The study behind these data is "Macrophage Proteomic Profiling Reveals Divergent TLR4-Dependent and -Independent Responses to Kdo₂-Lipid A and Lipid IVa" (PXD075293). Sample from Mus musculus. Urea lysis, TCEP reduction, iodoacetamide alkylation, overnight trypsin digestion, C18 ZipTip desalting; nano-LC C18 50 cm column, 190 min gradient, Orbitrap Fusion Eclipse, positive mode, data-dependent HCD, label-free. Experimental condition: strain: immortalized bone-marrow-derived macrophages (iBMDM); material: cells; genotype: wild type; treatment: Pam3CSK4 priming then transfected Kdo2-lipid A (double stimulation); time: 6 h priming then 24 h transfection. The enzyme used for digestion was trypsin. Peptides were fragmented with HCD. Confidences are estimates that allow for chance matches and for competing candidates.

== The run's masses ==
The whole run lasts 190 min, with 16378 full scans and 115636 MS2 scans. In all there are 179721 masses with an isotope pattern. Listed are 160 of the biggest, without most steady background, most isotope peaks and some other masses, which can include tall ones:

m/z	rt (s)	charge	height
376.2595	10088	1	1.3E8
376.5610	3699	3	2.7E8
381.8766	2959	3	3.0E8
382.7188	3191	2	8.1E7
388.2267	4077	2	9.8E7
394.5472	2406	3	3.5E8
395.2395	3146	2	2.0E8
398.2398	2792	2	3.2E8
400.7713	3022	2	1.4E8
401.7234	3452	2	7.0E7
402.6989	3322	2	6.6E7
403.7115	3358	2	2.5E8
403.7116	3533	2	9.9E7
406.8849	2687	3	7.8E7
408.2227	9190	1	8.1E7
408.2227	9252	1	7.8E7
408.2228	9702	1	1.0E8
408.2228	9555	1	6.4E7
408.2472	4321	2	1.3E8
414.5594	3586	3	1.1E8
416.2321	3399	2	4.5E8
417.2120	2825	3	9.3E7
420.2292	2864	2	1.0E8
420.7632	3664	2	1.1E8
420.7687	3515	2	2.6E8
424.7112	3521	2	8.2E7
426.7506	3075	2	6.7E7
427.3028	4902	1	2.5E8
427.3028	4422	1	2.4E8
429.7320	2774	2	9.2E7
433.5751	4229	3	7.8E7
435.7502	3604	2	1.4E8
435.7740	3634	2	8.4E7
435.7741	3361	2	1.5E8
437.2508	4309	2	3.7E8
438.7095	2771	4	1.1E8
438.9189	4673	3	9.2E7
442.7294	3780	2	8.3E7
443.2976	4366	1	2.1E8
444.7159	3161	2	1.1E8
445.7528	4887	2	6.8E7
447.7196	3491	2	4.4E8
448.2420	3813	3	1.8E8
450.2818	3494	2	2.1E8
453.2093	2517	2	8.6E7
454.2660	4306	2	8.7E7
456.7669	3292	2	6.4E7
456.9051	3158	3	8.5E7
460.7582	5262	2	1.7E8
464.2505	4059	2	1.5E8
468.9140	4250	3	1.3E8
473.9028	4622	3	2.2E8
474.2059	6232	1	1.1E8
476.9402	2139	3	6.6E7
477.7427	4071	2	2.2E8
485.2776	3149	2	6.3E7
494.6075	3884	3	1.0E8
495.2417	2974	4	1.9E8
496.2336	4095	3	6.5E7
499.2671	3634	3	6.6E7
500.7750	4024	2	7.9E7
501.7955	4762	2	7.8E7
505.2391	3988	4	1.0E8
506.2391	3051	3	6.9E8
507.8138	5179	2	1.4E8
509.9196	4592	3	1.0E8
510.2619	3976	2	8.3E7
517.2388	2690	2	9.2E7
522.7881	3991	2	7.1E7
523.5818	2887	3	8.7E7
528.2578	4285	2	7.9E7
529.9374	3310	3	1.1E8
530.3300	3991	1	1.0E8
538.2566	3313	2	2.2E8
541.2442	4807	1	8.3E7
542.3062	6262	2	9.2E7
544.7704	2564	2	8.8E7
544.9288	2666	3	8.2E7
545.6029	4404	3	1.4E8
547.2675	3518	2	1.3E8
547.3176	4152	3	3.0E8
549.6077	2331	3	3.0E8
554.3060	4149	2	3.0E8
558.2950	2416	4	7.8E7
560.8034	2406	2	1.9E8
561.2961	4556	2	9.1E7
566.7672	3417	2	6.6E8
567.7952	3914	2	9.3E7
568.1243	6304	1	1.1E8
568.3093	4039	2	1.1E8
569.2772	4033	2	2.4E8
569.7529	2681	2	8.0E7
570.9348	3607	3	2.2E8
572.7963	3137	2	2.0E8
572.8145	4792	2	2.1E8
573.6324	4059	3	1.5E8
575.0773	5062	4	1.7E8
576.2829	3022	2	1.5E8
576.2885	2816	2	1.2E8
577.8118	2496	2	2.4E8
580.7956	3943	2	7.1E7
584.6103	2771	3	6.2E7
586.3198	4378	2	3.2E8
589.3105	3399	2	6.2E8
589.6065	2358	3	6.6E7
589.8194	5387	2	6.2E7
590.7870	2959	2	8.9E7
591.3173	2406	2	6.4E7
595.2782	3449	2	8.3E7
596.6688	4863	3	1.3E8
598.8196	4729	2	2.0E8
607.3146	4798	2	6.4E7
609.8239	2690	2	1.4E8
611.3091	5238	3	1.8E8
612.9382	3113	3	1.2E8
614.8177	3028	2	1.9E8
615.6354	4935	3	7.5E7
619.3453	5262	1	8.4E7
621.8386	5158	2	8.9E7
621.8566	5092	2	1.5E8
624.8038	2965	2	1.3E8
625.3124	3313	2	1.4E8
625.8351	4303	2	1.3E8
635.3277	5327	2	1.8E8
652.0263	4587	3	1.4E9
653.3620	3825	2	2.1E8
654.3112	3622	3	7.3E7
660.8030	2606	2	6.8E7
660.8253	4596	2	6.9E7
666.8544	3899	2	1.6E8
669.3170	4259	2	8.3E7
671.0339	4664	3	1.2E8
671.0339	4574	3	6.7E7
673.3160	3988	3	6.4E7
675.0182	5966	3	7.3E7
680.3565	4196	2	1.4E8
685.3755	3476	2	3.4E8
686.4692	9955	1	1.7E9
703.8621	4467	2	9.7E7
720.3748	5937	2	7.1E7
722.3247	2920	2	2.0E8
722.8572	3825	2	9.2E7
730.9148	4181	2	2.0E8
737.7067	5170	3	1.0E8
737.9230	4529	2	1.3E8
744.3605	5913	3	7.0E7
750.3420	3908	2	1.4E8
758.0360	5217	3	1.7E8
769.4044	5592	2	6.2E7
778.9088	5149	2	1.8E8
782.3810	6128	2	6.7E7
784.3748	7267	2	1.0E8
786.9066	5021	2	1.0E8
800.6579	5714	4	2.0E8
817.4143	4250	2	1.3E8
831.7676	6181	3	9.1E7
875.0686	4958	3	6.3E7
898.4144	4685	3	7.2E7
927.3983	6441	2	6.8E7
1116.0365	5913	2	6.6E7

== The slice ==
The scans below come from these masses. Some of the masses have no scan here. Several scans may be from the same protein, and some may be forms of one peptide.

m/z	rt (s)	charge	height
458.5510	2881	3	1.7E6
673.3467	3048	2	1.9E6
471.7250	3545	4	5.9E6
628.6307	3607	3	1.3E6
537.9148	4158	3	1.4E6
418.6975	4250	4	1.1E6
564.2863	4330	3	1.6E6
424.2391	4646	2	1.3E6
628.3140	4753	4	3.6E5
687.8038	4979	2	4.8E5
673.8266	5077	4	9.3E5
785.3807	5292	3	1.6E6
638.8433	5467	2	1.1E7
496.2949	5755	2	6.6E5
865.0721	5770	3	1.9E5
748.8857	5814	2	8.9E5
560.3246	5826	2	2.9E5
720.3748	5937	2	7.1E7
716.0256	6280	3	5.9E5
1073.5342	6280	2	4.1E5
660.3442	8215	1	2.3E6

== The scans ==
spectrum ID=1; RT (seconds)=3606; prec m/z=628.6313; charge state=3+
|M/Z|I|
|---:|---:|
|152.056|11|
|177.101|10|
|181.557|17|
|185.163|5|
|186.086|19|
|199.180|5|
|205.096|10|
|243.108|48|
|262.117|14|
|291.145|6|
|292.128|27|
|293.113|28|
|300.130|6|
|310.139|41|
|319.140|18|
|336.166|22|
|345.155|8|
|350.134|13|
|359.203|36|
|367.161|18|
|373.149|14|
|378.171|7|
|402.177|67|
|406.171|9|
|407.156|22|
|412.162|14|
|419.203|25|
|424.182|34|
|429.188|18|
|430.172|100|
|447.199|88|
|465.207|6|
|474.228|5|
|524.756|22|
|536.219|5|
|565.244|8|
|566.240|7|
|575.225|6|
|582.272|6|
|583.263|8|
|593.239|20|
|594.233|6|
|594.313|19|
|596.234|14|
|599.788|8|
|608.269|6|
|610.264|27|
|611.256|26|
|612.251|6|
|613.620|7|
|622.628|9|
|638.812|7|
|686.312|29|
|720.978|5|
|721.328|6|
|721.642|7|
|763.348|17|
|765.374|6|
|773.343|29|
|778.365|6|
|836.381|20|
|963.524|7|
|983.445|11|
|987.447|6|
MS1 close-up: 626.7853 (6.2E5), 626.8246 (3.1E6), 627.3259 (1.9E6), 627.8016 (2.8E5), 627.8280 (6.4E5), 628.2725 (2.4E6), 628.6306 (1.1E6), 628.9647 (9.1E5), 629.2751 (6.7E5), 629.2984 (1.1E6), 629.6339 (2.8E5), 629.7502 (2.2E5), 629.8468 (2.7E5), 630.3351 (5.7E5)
Labelled peaks:
ion	m/z
y3	359.203
y4	474.228
y6	686.312
y7	773.343
y9(2+)	524.756
y10(2+)	582.272
y11(2+)	638.812
b5	608.269
b7	836.381
b8	983.445
b10(2+)	599.788
b13(2+)	763.348
y7-H2O(2+)	378.171
prec-H2O(3+)	622.628
Peptide candidates:
1. SGK(cam)YDLDFKSPDDPSR (weak)
2. (cam)-SGKYDLDFKSPDDPSR (very weak)
3. SGKYD(cam)LDFKSPDDPSR (very weak)

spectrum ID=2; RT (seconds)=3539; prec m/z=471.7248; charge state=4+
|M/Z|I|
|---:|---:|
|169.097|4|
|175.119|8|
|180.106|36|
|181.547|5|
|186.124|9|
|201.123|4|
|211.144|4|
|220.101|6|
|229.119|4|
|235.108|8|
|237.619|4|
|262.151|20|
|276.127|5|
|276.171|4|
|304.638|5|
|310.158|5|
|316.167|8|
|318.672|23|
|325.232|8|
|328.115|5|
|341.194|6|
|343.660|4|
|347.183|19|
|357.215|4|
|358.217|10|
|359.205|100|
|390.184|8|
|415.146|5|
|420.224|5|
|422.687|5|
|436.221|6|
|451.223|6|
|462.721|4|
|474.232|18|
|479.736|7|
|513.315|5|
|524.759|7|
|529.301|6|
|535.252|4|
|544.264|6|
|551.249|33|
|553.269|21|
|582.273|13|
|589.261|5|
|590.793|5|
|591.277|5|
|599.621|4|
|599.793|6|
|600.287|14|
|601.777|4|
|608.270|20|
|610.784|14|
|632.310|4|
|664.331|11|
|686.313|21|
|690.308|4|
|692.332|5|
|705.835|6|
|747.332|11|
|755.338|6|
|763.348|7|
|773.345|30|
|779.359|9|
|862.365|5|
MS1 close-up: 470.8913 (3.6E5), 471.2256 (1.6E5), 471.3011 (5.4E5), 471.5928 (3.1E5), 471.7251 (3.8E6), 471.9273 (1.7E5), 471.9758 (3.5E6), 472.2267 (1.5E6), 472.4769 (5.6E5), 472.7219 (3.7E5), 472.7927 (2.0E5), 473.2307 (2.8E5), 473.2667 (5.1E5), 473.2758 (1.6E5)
Labelled peaks:
ion	m/z
y1	175.119
y2	262.151
y3	359.205
y3(2+)	180.106
y4	474.232
y4(2+)	237.619
y5	589.261
y6	686.313
y6(2+)	343.660
y7	773.345
y8(2+)	479.736
y9(2+)	553.269
y10(2+)	610.784
y15(3+)	599.621
b4	436.221
b5	551.249
b5(2+)	276.127
b6	664.331
b7	779.359
b7(2+)	390.184
b10(2+)	599.793
b12(2+)	705.835
b13(2+)	763.348
y3-H2O	341.194
y7-H2O	755.338
y9-H2O(2+)	544.264
y10-H2O(2+)	601.777
b10-H2O(2+)	590.793
b10-NH3(2+)	591.277
int. GK	186.124
int. DL-CO	201.123
int. DL	229.119
int. PDD	328.115
int. SPDD	415.146
int. FK(cam)S	420.224
int. DFK(cam)S	535.252
Peptide candidates:
1. SGKYDLDFK(cam)SPDDPSR (moderate)

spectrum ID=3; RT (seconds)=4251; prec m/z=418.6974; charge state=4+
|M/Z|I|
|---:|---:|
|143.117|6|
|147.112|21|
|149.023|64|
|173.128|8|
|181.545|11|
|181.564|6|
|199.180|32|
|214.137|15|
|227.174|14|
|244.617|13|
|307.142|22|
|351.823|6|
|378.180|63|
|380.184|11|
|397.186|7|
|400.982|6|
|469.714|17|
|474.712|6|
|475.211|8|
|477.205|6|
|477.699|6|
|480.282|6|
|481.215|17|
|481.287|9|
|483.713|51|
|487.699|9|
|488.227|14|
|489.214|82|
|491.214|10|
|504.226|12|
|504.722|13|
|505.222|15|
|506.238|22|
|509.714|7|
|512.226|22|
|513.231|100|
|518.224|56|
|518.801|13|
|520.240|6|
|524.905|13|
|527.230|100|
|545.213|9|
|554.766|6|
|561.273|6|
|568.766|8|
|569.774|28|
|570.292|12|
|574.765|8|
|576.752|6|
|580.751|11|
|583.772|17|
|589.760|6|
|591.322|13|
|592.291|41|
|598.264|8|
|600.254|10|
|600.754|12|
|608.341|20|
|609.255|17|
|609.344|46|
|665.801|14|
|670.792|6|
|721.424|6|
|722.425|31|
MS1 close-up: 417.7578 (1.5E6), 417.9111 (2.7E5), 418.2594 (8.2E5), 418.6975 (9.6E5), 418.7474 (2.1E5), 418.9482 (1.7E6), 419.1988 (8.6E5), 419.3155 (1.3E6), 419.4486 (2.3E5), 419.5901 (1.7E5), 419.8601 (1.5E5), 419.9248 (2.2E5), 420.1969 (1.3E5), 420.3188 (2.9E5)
Labelled peaks:
ion	m/z
y1	147.112
y2	307.142
y3	378.180
y4	506.238
y8(2+)	487.699
y10(2+)	580.751
y11(2+)	609.255
y12(2+)	665.801
y4-H2O	488.227
y4-NH3	489.214
y11-H2O(2+)	600.254
y11-H2O(2+) isotope	600.754
Peptide candidates:
1. VNQIGSVTESLQAC(cam)K plus a calcium ion in place of two protons (+37.947 Da), site not determined (weak)
2. VNQIGSVTESIQAC(cam)K with a calcium ion in place of two protons (+37.947 Da) (unlocalised) (weak)

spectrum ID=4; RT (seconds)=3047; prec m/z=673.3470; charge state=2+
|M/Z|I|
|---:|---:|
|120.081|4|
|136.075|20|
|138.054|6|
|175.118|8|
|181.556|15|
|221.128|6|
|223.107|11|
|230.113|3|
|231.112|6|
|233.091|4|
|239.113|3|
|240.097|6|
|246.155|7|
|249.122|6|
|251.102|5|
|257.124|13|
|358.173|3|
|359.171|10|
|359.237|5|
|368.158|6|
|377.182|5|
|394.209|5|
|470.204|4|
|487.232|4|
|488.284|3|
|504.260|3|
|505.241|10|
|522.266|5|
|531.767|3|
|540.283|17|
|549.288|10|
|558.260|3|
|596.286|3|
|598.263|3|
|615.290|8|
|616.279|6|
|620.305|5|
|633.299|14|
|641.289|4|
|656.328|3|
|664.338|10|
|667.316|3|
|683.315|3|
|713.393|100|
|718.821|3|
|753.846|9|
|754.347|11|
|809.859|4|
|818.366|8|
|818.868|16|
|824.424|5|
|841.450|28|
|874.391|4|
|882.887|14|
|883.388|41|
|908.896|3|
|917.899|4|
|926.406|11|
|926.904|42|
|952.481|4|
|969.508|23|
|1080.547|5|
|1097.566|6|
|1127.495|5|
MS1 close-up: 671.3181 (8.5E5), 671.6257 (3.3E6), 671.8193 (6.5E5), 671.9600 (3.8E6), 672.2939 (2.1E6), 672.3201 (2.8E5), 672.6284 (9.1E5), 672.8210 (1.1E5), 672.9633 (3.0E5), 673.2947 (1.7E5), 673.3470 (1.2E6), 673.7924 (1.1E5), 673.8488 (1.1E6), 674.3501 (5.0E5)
Labelled peaks:
ion	m/z
y1	175.118
y2	246.155
y3	359.237
y4	488.284
y6	713.393
y7	841.450
y8	969.508
y9	1097.566
y9(2+)	549.288
b2	249.122
b3	377.182
b4	505.241
b5	633.299
y7-NH3	824.424
y8-NH3	952.481
y9-NH3	1080.547
y9-H2O(2+)	540.283
b2-H2O	231.112
b3-H2O	359.171
b4-H2O	487.232
b5-H2O	615.290
a2	221.128
prec-H2O(2+)	664.338
int. TQ	230.113
int. QQ	257.124
int. TQQ	358.173
Imm-F	120.081
Peptide candidates:
1. FTQQQPQELAR (very strong)

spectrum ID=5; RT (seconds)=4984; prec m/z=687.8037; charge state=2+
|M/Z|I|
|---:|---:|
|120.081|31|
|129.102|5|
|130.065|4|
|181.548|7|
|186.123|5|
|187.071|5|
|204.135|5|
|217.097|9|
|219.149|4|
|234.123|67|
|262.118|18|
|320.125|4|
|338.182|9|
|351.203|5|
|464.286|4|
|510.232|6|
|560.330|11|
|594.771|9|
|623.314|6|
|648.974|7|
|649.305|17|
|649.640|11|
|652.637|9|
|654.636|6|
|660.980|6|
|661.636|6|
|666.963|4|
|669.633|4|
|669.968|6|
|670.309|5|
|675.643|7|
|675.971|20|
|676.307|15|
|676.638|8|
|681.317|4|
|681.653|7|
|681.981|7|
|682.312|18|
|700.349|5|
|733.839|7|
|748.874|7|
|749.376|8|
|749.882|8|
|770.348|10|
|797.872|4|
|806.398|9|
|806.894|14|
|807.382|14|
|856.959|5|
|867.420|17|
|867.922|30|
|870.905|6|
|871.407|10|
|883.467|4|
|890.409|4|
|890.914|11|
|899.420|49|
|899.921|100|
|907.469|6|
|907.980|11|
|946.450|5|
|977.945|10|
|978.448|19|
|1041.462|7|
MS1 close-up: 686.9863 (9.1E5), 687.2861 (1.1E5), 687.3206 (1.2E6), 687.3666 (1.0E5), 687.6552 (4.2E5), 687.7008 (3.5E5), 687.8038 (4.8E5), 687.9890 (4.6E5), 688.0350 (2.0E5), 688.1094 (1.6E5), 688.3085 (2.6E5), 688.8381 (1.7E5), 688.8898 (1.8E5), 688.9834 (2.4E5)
Labelled peaks:
ion	m/z
y2	338.182
y4	510.232
y5	623.314
y6	770.348
y9	1041.462
y10(2+)	594.771
b2	187.071
Imm-F	120.081
Peptide candidates:
1. GEFGDVM(ox)LGDYR (strong)

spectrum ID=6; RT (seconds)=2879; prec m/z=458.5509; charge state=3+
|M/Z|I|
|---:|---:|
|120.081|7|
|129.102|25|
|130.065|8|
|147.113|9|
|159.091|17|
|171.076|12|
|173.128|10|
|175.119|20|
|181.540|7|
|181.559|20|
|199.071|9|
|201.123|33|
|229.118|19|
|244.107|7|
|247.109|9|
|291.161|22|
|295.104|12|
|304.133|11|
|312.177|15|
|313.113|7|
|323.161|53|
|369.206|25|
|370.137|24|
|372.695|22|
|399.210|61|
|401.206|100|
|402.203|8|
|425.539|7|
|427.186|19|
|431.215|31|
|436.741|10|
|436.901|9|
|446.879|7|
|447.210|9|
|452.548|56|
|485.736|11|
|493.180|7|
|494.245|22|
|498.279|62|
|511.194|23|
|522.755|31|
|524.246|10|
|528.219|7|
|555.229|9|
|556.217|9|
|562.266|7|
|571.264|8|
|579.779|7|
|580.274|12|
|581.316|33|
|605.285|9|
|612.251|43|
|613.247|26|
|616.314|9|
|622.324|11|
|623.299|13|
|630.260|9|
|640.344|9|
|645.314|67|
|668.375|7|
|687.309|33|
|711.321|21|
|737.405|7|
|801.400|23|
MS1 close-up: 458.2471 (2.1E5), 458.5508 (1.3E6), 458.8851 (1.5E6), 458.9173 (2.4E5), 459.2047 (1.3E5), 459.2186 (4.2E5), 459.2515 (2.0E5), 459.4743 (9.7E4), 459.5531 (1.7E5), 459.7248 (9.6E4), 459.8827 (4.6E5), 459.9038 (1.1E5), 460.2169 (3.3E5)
Labelled peaks:
ion	m/z
y1	175.119
y2	312.177
y3	399.210
y4	498.279
y5	645.314
y5(2+)	323.161
y6(2+)	372.695
y7	801.400
y7(2+)	401.206
y8(2+)	494.245
y9(2+)	522.755
y10(2+)	579.779
y11(2+)	623.299
b6	630.260
y5-CH4SO	581.316
y5-CH4SO(2+)	291.161
y7-CH4SO	737.405
y7-CH4SO(2+)	369.206
y8-NH3(2+)	485.736
y10-NH3(2+)	571.264
b2-NH3	199.071
b3-NH3	313.113
b4-NH3	370.137
b5-H2O	555.229
b5-NH3	556.217
b6-H2O	612.251
b7-H2O	711.321
prec-H2O(3+)	452.548
int. GW	244.107
int. VM(ox)	247.109
int. GVM(ox)	304.133
Imm-W	159.091
Peptide candidates:
1. QSNGWGVM(ox)VSHR (very strong)

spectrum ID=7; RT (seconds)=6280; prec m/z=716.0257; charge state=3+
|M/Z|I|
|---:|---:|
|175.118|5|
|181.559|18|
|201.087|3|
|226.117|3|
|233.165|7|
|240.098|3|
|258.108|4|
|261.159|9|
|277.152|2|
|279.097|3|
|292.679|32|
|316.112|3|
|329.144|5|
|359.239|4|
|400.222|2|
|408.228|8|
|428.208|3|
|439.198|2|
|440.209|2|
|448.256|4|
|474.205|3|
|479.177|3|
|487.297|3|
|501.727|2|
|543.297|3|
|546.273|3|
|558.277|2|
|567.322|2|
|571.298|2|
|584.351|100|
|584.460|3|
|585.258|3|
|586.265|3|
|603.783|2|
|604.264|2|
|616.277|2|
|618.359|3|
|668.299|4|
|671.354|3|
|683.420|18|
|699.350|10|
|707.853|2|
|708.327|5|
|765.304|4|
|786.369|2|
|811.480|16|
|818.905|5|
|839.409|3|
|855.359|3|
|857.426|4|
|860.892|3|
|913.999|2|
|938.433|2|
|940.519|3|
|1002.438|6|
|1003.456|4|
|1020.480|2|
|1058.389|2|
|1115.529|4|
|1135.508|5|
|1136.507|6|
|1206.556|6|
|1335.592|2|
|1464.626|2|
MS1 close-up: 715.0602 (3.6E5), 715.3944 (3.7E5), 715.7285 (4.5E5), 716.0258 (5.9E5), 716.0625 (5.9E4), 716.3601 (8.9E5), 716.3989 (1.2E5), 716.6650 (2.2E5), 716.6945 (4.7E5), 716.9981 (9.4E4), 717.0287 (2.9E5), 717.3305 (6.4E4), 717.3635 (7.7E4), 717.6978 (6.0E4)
Labelled peaks:
ion	m/z
y1	175.118
y3	359.239
y4	487.297
y5	584.351
y5(2+)	292.679
y6	683.420
y7	811.480
y8	940.519
b2	261.159
b3	408.228
b4	571.298
b5	699.350
b7	857.426
b8	1020.480
b9	1135.508
b10	1206.556
b11	1335.592
y5-NH3	567.322
b7-H2O	839.409
b8-NH3	1003.456
a2	233.165
a4	543.297
a5	671.354
int. AE	201.087
int. PQ	226.117
int. EQ-H2O	240.098
int. EQ	258.108
int. YD	279.097
int. DAE	316.112
int. AEQ	329.144
int. FYQ	439.198
int. YDAE	479.177
int. FFYQ	586.265
b9 isotope	1136.507
Peptide candidates:
1. IFFYQSAYDAEQVPQALR (very strong)

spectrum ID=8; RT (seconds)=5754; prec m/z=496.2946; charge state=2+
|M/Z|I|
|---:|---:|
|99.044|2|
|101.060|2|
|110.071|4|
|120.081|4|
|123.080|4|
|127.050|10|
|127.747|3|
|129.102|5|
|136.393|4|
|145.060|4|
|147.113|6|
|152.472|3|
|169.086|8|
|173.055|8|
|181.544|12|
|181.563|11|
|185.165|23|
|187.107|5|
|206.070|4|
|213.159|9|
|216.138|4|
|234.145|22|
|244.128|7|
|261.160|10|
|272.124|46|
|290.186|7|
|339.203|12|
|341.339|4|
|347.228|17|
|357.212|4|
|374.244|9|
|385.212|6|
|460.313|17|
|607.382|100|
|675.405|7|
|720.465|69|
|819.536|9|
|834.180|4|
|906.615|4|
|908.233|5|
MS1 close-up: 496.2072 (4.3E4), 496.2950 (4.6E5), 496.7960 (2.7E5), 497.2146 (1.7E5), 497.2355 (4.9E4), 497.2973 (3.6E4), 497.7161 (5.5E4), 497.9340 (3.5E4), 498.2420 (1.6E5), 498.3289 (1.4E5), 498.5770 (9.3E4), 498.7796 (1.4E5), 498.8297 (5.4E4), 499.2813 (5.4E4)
Labelled peaks:
ion	m/z
y1	147.113
y2	234.145
y3	347.228
y4	460.313
y5	607.382
y6	720.465
y7	819.536
b2	173.055
b3	272.124
b4	385.212
y1-H2O	129.102
y2-H2O	216.138
a2	145.060
a3	244.128
a4	357.212
int. VI-CO	185.165
int. VI	213.159
int. IF	261.160
int. IFL	374.244
Imm-F	120.081
Peptide candidates:
1. GDVIFLLSK (very strong)

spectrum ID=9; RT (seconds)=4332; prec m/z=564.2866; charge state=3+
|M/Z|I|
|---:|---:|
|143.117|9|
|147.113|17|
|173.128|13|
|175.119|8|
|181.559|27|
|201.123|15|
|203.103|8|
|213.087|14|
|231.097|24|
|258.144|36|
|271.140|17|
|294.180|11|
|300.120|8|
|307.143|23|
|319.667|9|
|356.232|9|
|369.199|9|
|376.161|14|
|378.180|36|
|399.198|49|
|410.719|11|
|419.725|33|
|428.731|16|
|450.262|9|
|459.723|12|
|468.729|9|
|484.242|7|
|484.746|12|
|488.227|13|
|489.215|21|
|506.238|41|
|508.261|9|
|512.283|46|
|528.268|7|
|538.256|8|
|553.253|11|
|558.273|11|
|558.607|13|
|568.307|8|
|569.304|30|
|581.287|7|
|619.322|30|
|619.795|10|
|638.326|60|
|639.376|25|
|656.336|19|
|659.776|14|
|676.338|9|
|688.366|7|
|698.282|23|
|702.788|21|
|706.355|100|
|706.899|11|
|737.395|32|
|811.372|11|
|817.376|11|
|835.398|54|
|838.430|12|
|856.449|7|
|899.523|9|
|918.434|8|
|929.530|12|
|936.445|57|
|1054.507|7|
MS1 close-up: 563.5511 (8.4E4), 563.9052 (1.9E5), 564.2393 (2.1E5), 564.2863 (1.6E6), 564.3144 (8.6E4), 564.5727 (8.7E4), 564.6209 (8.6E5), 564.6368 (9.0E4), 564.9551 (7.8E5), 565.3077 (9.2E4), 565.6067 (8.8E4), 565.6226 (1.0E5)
Labelled peaks:
ion	m/z
y1	147.113
y2	307.143
y3	378.180
y4	506.238
y5	619.322
y6	706.355
y7	835.398
y8	936.445
y8(2+)	468.729
b2	271.140
b3	399.198
b4	512.283
b5	569.304
b6	656.336
b8	856.449
y4-H2O	488.227
y4-NH3	489.215
y8-H2O	918.434
y8-H2O(2+)	459.723
y11-H2O(2+)	581.287
b6-H2O	638.326
b7-H2O	737.395
b10-H2O	1054.507
prec-NH3(3+)	558.607
int. VT-CO	173.128
int. VT	201.123
int. TE-CO	203.103
int. TE-H2O	213.087
int. TE	231.097
int. IGS	258.144
Peptide candidates:
1. (cam)-VNQIGSVTESLQAC(cam)K (very weak)
2. (cam)-VNQIGSVTESIQAC(cam)K (very weak)

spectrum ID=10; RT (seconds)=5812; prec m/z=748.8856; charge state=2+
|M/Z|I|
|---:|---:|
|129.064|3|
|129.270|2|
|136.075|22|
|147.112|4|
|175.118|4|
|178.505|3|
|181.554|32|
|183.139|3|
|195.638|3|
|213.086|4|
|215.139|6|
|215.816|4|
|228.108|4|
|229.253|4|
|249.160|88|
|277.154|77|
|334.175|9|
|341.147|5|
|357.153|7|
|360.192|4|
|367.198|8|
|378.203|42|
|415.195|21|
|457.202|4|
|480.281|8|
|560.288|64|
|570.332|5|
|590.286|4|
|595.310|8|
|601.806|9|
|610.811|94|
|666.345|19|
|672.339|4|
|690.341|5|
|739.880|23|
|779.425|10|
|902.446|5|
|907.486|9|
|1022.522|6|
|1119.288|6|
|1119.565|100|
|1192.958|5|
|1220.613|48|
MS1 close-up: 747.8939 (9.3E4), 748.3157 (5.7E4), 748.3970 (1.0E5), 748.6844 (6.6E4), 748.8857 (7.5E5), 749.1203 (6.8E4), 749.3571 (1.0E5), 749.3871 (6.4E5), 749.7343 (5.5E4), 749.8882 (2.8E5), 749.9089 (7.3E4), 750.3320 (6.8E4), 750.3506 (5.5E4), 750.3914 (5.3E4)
Labelled peaks: no assignments
Peptide candidates: not identified

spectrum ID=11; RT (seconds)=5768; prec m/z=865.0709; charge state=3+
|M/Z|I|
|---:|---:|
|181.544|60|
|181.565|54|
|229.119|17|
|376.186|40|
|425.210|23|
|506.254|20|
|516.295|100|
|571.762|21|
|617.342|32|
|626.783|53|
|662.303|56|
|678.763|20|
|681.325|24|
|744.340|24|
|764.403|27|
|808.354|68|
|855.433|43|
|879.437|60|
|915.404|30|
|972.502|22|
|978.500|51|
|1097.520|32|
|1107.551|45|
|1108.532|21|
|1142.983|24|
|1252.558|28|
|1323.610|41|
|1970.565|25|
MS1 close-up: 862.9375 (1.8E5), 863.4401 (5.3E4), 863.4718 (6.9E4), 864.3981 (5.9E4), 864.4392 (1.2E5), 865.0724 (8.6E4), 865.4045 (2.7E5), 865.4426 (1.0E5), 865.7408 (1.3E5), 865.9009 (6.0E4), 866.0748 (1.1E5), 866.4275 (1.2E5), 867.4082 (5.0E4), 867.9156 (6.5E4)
Labelled peaks:
ion	m/z
y4	516.295
y5	617.342
y6	764.403
y7	879.437
y8	978.500
y9	1107.551
b11	1252.558
b11(2+)	626.783
b12	1323.610
b12(2+)	662.303
b14(2+)	808.354
b16(2+)	915.404
int. EV	229.119
Peptide candidates:
1. ITYH(cam)PDGPEGQAYEVDFTPPFR (very weak)
2. ITYHPDGPE(cam)GQAYEVDFTPPFR (very weak)
3. ITYHPD(cam)GPEGQAYEVDFTPPFR (very weak)

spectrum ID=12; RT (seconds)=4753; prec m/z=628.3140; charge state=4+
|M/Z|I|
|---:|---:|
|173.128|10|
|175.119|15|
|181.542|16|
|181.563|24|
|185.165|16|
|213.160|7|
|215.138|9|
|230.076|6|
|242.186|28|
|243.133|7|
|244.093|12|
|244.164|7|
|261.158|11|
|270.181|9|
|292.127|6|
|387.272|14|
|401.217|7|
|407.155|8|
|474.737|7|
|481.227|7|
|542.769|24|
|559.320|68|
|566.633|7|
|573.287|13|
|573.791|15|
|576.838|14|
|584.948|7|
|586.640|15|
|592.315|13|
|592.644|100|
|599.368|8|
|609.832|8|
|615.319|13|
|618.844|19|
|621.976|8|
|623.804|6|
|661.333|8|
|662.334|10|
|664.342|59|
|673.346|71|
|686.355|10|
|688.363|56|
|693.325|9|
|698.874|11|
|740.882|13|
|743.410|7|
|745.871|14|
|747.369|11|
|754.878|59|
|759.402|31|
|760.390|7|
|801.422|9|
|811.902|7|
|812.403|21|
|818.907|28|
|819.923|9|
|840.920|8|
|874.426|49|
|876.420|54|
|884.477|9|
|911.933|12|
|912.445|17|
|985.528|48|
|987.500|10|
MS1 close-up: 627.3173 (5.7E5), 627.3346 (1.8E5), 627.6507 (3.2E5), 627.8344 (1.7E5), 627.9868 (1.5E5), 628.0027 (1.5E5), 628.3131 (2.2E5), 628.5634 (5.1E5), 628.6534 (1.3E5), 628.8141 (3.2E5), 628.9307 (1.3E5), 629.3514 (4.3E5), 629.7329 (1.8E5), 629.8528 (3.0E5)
Labelled peaks:
ion	m/z
y1	175.119
y3	387.272
y5	559.320
y6	688.363
y7	759.402
y8	874.426
b7(2+)	481.227
b9(2+)	573.287
b11(2+)	673.346
b12(2+)	754.878
b13(2+)	818.907
b14(2+)	876.420
b15(2+)	911.933
b11-H2O(2+)	664.342
b12-H2O(2+)	745.871
prec-H2O(4+)	623.804
int. LV-CO	185.165
int. LV	213.160
int. QD	244.093
int. YQ	292.127
int. YQD	407.155
b9(2+) isotope	573.791
Peptide candidates:
1. REFQREDIALSYQDAEGDLVR (very strong)

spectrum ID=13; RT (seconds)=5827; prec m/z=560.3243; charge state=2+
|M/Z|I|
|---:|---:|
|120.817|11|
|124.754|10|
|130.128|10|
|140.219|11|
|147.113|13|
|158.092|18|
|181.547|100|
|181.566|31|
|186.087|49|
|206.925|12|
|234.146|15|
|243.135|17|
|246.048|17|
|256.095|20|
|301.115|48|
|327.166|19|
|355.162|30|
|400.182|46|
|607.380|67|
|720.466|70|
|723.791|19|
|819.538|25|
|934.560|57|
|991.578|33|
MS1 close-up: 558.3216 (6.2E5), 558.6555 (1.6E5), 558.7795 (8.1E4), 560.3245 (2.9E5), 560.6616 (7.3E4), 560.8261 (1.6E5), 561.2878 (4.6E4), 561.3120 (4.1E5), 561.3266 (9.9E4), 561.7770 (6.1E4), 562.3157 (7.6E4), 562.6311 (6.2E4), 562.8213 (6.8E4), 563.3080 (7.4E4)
Relative to scan 8, this peptide measures about 128.06 Da heavier. Recurring here: scan 8's y1, y2, y5, y6 and y7. Moved by the same mass: that scan's b2 to 301.115 (b3 here), b3 to 400.182 (b4 here).
Labelled peaks:
ion	m/z
y1	147.113
y2	234.146
y5	607.380
y6	720.466
y7	819.538
y8	934.560
y9	991.578
b2	186.087
b3	301.115
b4	400.182
a2	158.092
Peptide candidates:
1. (cam)-AGDVIFLLSK (strong)

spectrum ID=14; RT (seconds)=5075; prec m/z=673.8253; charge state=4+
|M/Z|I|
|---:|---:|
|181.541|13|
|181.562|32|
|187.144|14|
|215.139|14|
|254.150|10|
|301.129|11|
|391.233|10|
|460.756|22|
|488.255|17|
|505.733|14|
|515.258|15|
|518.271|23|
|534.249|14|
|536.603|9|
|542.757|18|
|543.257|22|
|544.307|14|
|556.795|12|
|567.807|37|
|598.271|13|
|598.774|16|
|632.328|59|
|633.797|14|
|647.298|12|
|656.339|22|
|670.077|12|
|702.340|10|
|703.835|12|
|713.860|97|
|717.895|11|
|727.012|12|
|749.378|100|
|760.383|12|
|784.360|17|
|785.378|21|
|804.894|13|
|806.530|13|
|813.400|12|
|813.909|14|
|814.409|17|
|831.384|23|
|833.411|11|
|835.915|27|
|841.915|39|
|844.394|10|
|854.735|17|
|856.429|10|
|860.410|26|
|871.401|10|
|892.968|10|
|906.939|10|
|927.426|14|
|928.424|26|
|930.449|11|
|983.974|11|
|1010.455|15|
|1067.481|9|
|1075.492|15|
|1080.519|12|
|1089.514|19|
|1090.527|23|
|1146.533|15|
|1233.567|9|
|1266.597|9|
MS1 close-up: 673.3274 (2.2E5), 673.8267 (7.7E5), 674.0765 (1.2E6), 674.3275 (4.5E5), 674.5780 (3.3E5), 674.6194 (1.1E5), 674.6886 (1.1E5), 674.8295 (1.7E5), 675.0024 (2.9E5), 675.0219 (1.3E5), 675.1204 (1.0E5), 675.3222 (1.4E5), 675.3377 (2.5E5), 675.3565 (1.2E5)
Labelled peaks:
ion	m/z
y7(2+)	460.756
y8(2+)	518.271
y9(2+)	567.807
y10(2+)	632.328
y11(2+)	713.860
y12(2+)	749.378
y13(2+)	813.400
y14(2+)	841.915
y19(2+)	1089.514
y22(3+)	860.410
b2	215.139
b4	515.258
b7	784.360
b9	1010.455
b9(2+)	505.733
b10	1067.481
b10(2+)	534.249
b11(2+)	598.271
b12(2+)	633.797
y13-NH3(2+)	804.894
y14-NH3(2+)	833.411
y19-H2O(2+)	1080.519
a2	187.144
int. YH	301.129
b11(2+) isotope	598.774
y13(2+) isotope	813.909
y13(2+) 2nd isotope	814.409
Peptide candidates:
1. ITYHPDGPEGQAYEVDFTPPFRR (very strong)

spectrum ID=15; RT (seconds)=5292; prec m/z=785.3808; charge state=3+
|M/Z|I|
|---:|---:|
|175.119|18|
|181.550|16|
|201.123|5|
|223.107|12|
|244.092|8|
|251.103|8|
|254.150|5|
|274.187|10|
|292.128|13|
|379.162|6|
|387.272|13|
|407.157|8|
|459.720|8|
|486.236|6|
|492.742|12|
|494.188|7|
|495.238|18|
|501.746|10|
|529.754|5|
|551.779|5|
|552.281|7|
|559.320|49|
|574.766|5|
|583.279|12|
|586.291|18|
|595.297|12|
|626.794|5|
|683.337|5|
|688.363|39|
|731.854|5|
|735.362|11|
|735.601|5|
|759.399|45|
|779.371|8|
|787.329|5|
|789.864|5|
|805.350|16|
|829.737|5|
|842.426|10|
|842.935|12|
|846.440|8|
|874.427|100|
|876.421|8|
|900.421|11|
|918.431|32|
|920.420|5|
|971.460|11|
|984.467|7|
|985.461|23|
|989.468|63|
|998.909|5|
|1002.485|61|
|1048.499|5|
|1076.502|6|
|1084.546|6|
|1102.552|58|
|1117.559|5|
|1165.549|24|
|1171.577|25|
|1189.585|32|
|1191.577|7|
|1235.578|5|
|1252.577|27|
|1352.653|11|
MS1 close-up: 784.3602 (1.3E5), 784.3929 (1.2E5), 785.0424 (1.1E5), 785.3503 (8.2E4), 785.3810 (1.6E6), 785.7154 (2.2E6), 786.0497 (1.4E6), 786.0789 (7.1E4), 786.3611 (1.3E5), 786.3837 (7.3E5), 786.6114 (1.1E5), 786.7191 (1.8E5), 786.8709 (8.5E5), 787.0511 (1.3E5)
Compared with scan 12, the neutral mass is about 156.11 Da lighter. Recurring here: that scan's y1, y3, y5, y6, y7 and y8. Moved by the same mass, divided by the ion's charge: that scan's b9(2+) to 495.238 (b8(2+) here), b11(2+) to 595.297 (b10(2+) here).
Labelled peaks:
ion	m/z
y1	175.119
y2	274.187
y3	387.272
y5	559.320
y6	688.363
y7	759.399
y8	874.427
y9	1002.485
y9(2+)	501.746
y10	1165.549
y10(2+)	583.279
y11	1252.577
y11(2+)	626.794
y12(2+)	683.337
b6	805.350
b7	918.431
b7(2+)	459.720
b8	989.468
b8(2+)	495.238
b9	1102.552
b9(2+)	551.779
b10	1189.585
b10(2+)	595.297
b11	1352.653
y9-H2O	984.467
y9-NH3	985.461
y9-H2O(2+)	492.742
y10-NH3(2+)	574.766
b7-H2O	900.421
b8-H2O	971.460
b8-H2O(2+)	486.236
b9-H2O	1084.546
b10-H2O	1171.577
b10-H2O(2+)	586.291
b12-H2O(2+)	731.854
b13-NH3(2+)	789.864
prec-H2O(3+)	779.371
int. LS	201.123
int. SY-CO	223.107
int. QD	244.092
int. SY	251.103
int. YQ	292.128
int. SYQ	379.162
int. YQD	407.157
int. SYQD	494.188
b9(2+) isotope	552.281
Peptide candidates:
1. EFQREDIALSYQDAEGDLVR (very strong)

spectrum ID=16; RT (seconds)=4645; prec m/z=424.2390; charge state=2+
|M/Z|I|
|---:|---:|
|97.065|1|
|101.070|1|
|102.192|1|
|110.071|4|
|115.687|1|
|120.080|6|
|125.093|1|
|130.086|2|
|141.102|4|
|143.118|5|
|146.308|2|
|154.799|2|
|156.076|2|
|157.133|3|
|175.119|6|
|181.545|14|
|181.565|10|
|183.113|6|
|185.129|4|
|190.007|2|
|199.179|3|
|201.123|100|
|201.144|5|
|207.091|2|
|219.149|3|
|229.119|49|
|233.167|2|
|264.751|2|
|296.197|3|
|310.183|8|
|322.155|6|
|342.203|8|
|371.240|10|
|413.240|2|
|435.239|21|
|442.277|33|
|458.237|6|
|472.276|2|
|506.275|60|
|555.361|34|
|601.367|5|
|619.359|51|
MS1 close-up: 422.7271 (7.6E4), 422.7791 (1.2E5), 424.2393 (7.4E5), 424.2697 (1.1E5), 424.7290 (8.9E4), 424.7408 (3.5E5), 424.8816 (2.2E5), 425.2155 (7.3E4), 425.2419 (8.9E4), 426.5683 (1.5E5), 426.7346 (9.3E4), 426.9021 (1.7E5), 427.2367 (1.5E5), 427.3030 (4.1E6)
Labelled peaks:
ion	m/z
y1	175.119
y2	322.155
y3	435.239
y4	506.275
y5	619.359
y5(2+)	310.183
b2	229.119
b3	342.203
b4	413.240
y3-CH4SO	371.240
y4-CH4SO	442.277
y5-CH4SO	555.361
a2	201.123
int. LA-CO	157.133
int. LA	185.129
Peptide candidates:
1. DLLALM(ox)R (strong)

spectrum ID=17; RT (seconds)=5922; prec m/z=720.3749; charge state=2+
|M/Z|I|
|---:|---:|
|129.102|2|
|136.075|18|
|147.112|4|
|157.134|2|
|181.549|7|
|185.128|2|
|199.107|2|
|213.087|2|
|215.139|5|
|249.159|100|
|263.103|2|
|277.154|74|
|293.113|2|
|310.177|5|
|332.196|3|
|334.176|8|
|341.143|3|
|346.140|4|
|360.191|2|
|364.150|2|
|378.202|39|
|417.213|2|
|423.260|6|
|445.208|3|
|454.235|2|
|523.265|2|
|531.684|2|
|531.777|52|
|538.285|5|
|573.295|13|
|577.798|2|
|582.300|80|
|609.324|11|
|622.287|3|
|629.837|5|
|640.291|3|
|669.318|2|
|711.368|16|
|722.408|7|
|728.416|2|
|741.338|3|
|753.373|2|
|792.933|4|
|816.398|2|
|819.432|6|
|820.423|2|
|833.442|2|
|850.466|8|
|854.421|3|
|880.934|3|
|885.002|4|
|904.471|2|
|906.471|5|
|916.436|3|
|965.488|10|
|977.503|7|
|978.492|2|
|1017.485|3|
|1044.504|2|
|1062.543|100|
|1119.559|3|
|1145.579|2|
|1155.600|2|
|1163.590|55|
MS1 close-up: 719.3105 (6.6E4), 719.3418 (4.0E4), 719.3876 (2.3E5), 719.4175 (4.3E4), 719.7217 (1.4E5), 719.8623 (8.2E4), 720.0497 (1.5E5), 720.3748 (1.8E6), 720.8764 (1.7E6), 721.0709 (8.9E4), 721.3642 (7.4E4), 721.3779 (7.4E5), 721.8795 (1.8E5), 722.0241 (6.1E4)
Labelled peaks:
ion	m/z
y1	147.112
y2	310.177
y3	423.260
y4	538.285
y5	609.324
y6	722.408
y7	850.466
y8	965.488
y9	1062.543
y9(2+)	531.777
y10	1163.590
y10(2+)	582.300
b2	277.154
b3	378.202
b9	1017.485
y1-H2O	129.102
y7-NH3	833.442
y9-NH3(2+)	523.265
y10-H2O	1145.579
y10-H2O(2+)	573.295
y11-H2O(2+)	629.837
b3-H2O	360.191
a2	249.159
prec-H2O(2+)	711.368
int. LA-CO	157.134
int. LA	185.128
int. TP	199.107
int. PD	213.087
int. IT	215.139
int. PDQ	341.143
int. PDQLAD	640.291
Imm-Y	136.075
Peptide candidates:
1. YITPDQLADLYK (very strong)

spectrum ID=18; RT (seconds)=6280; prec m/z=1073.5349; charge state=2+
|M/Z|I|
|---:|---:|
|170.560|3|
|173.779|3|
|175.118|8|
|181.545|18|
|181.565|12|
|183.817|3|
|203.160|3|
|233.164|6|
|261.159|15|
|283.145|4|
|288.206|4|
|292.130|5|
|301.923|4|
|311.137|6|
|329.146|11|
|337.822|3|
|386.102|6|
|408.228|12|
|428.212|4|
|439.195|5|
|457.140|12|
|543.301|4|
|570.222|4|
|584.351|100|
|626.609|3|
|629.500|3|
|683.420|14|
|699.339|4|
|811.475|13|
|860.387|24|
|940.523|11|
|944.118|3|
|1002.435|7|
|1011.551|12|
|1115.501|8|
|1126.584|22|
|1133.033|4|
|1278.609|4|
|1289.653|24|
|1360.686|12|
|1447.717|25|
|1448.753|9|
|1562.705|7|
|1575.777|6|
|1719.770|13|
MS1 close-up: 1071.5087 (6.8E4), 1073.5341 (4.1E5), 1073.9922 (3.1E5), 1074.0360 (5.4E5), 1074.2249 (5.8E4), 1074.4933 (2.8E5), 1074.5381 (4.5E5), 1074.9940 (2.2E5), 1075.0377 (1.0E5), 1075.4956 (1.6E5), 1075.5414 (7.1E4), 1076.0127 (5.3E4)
The same neutral mass as scan 7, at another charge and at about the same time. The peaks in common include scan 7's b2, b3, y1, y5, y6, y7 and y8.
Labelled peaks:
ion	m/z
y1	175.118
y2	288.206
y5	584.351
y6	683.420
y7	811.475
y8	940.523
y9	1011.551
y10	1126.584
y11	1289.653
y12	1360.686
y13	1447.717
y14	1575.777
b2	261.159
b3	408.228
b13	1562.705
a2	233.164
int. FY-CO	283.145
int. YQ	292.130
int. FY	311.137
int. AEQ	329.146
int. AEQV	428.212
int. FYQ	439.195
Peptide candidates:
1. IFFYQSAYDAEQVPQALR (very strong)

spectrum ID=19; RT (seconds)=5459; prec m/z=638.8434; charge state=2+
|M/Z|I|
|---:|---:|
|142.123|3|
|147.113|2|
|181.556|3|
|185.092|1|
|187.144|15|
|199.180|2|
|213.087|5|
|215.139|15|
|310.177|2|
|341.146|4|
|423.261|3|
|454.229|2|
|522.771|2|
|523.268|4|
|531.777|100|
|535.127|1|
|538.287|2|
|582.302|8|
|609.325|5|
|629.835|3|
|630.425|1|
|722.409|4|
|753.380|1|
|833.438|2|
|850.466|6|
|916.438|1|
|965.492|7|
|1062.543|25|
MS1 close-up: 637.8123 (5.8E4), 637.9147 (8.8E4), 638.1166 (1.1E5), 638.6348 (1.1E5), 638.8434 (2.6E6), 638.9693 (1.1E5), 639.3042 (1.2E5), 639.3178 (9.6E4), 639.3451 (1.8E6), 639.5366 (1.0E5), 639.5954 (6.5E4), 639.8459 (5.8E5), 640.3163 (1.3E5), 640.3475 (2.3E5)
Compared with scan 17, this peptide measures about 163.06 Da lighter. Recurring here: that scan's y4, y5, y6, y7, y8, y9, y9(2+) and y10(2+). Moved by the same mass: scan 17's b3 to 215.139 (b2 here).
Labelled peaks:
ion	m/z
y1	147.113
y2	310.177
y3	423.261
y4	538.287
y5	609.325
y6	722.409
y7	850.466
y8	965.492
y9	1062.543
y9(2+)	531.777
y10(2+)	582.302
b2	215.139
y7-NH3	833.438
y9-H2O(2+)	522.771
y9-NH3(2+)	523.268
a2	187.144
prec-H2O(2+)	629.835
int. PD-CO	185.092
int. PD	213.087
int. PDQ	341.146
int. PDQL	454.229
Peptide candidates:
1. ITPDQLADLYK (very strong)

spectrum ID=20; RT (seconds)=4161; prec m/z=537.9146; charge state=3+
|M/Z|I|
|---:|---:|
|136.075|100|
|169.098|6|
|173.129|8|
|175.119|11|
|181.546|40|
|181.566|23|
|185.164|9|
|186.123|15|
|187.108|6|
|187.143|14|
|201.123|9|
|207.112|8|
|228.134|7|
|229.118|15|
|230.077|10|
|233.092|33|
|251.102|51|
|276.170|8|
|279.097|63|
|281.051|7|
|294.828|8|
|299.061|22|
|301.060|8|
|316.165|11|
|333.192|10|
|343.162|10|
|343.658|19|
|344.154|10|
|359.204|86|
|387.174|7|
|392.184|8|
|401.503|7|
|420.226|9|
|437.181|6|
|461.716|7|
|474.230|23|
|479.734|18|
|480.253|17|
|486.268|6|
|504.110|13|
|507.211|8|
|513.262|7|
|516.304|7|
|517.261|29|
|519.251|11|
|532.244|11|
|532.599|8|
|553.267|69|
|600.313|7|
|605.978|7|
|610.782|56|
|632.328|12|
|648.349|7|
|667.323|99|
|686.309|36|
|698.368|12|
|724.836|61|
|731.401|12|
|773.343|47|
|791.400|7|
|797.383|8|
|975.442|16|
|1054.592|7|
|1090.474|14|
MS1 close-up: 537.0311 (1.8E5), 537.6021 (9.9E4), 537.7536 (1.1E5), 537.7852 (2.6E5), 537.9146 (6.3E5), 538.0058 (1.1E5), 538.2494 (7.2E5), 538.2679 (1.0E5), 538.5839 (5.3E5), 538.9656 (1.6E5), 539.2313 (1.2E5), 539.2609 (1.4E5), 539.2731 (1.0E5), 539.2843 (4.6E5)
Labelled peaks:
ion	m/z
y1	175.119
y3	359.204
y4	474.230
y6	686.309
y6(2+)	343.658
y7	773.343
y7(2+)	387.174
y8(2+)	479.734
y9(2+)	553.267
y10(2+)	610.782
y11(2+)	667.323
y12(2+)	724.836
b2	279.097
b3	392.184
b4	507.211
a2	251.102
prec-NH3(3+)	532.244
int. DL-CO	201.123
int. DL	229.118
int. FK(cam)	333.192
int. FK(cam)S	420.226
Imm-Y	136.075
Peptide candidates:
1. YDLDFK(cam)SPDDPSR (strong)

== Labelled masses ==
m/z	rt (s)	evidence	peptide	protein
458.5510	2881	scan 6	QSNGWGVM(ox)VSHR	Eno1 (or a close relative)
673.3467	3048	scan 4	FTQQQPQELAR	Kctd12
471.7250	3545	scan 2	SGKYDLDFK(cam)SPDDPSR (uncertain)	Eno1, if the peptide is right
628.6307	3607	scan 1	SGK(cam)YDLDFKSPDDPSR (only a guess)	Eno1, if the peptide is right
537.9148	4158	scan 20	YDLDFK(cam)SPDDPSR	Eno1
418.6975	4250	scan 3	VNQIGSVTESLQAC(cam)K, carrying a calcium ion in place of two protons (+37.947 Da) at an undetermined site (I or L uncertain)	Eno1 (or a close relative)
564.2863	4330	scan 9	(cam)-VNQIGSVTESLQAC(cam)K (only a guess)	Eno1 (or a close relative), if the peptide is right
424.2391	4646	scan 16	DLLALM(ox)R	Ncf4
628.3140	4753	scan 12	REFQREDIALSYQDAEGDLVR	Ncf4
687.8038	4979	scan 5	GEFGDVM(ox)LGDYR	Csk
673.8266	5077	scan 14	ITYHPDGPEGQAYEVDFTPPFRR	Kars1
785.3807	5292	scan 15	EFQREDIALSYQDAEGDLVR	Ncf4
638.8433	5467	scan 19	ITPDQLADLYK	Eno1
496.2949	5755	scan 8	GDVIFLLSK	Ncf4
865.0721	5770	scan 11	ITYH(cam)PDGPEGQAYEVDFTPPFR (only a guess)	Kars1, if the peptide is right
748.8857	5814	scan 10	unknown	-
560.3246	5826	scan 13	(cam)-AGDVIFLLSK	Ncf4
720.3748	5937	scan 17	YITPDQLADLYK	Eno1
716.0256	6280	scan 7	IFFYQSAYDAEQVPQALR	Ncf4
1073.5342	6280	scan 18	IFFYQSAYDAEQVPQALR	Ncf4
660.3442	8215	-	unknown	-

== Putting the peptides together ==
- Scans 3, 6, 17, 19 and 20: 5 peptides of Alpha-enolase (Eno1, P17182). These scans cover residues 257-281, 344-358 and 361-372 of its 434 residues. 2 of the peptides could also come from a close relative. Scans 1, 2 and 9 may belong here too.
- Scans 7, 8, 12, 13, 15, 16 and 18: 6 peptides of Neutrophil cytosol factor 4 (Ncf4, P97369). These scans cover residues 131-148, 193-202 and 269-296 of its 339 residues.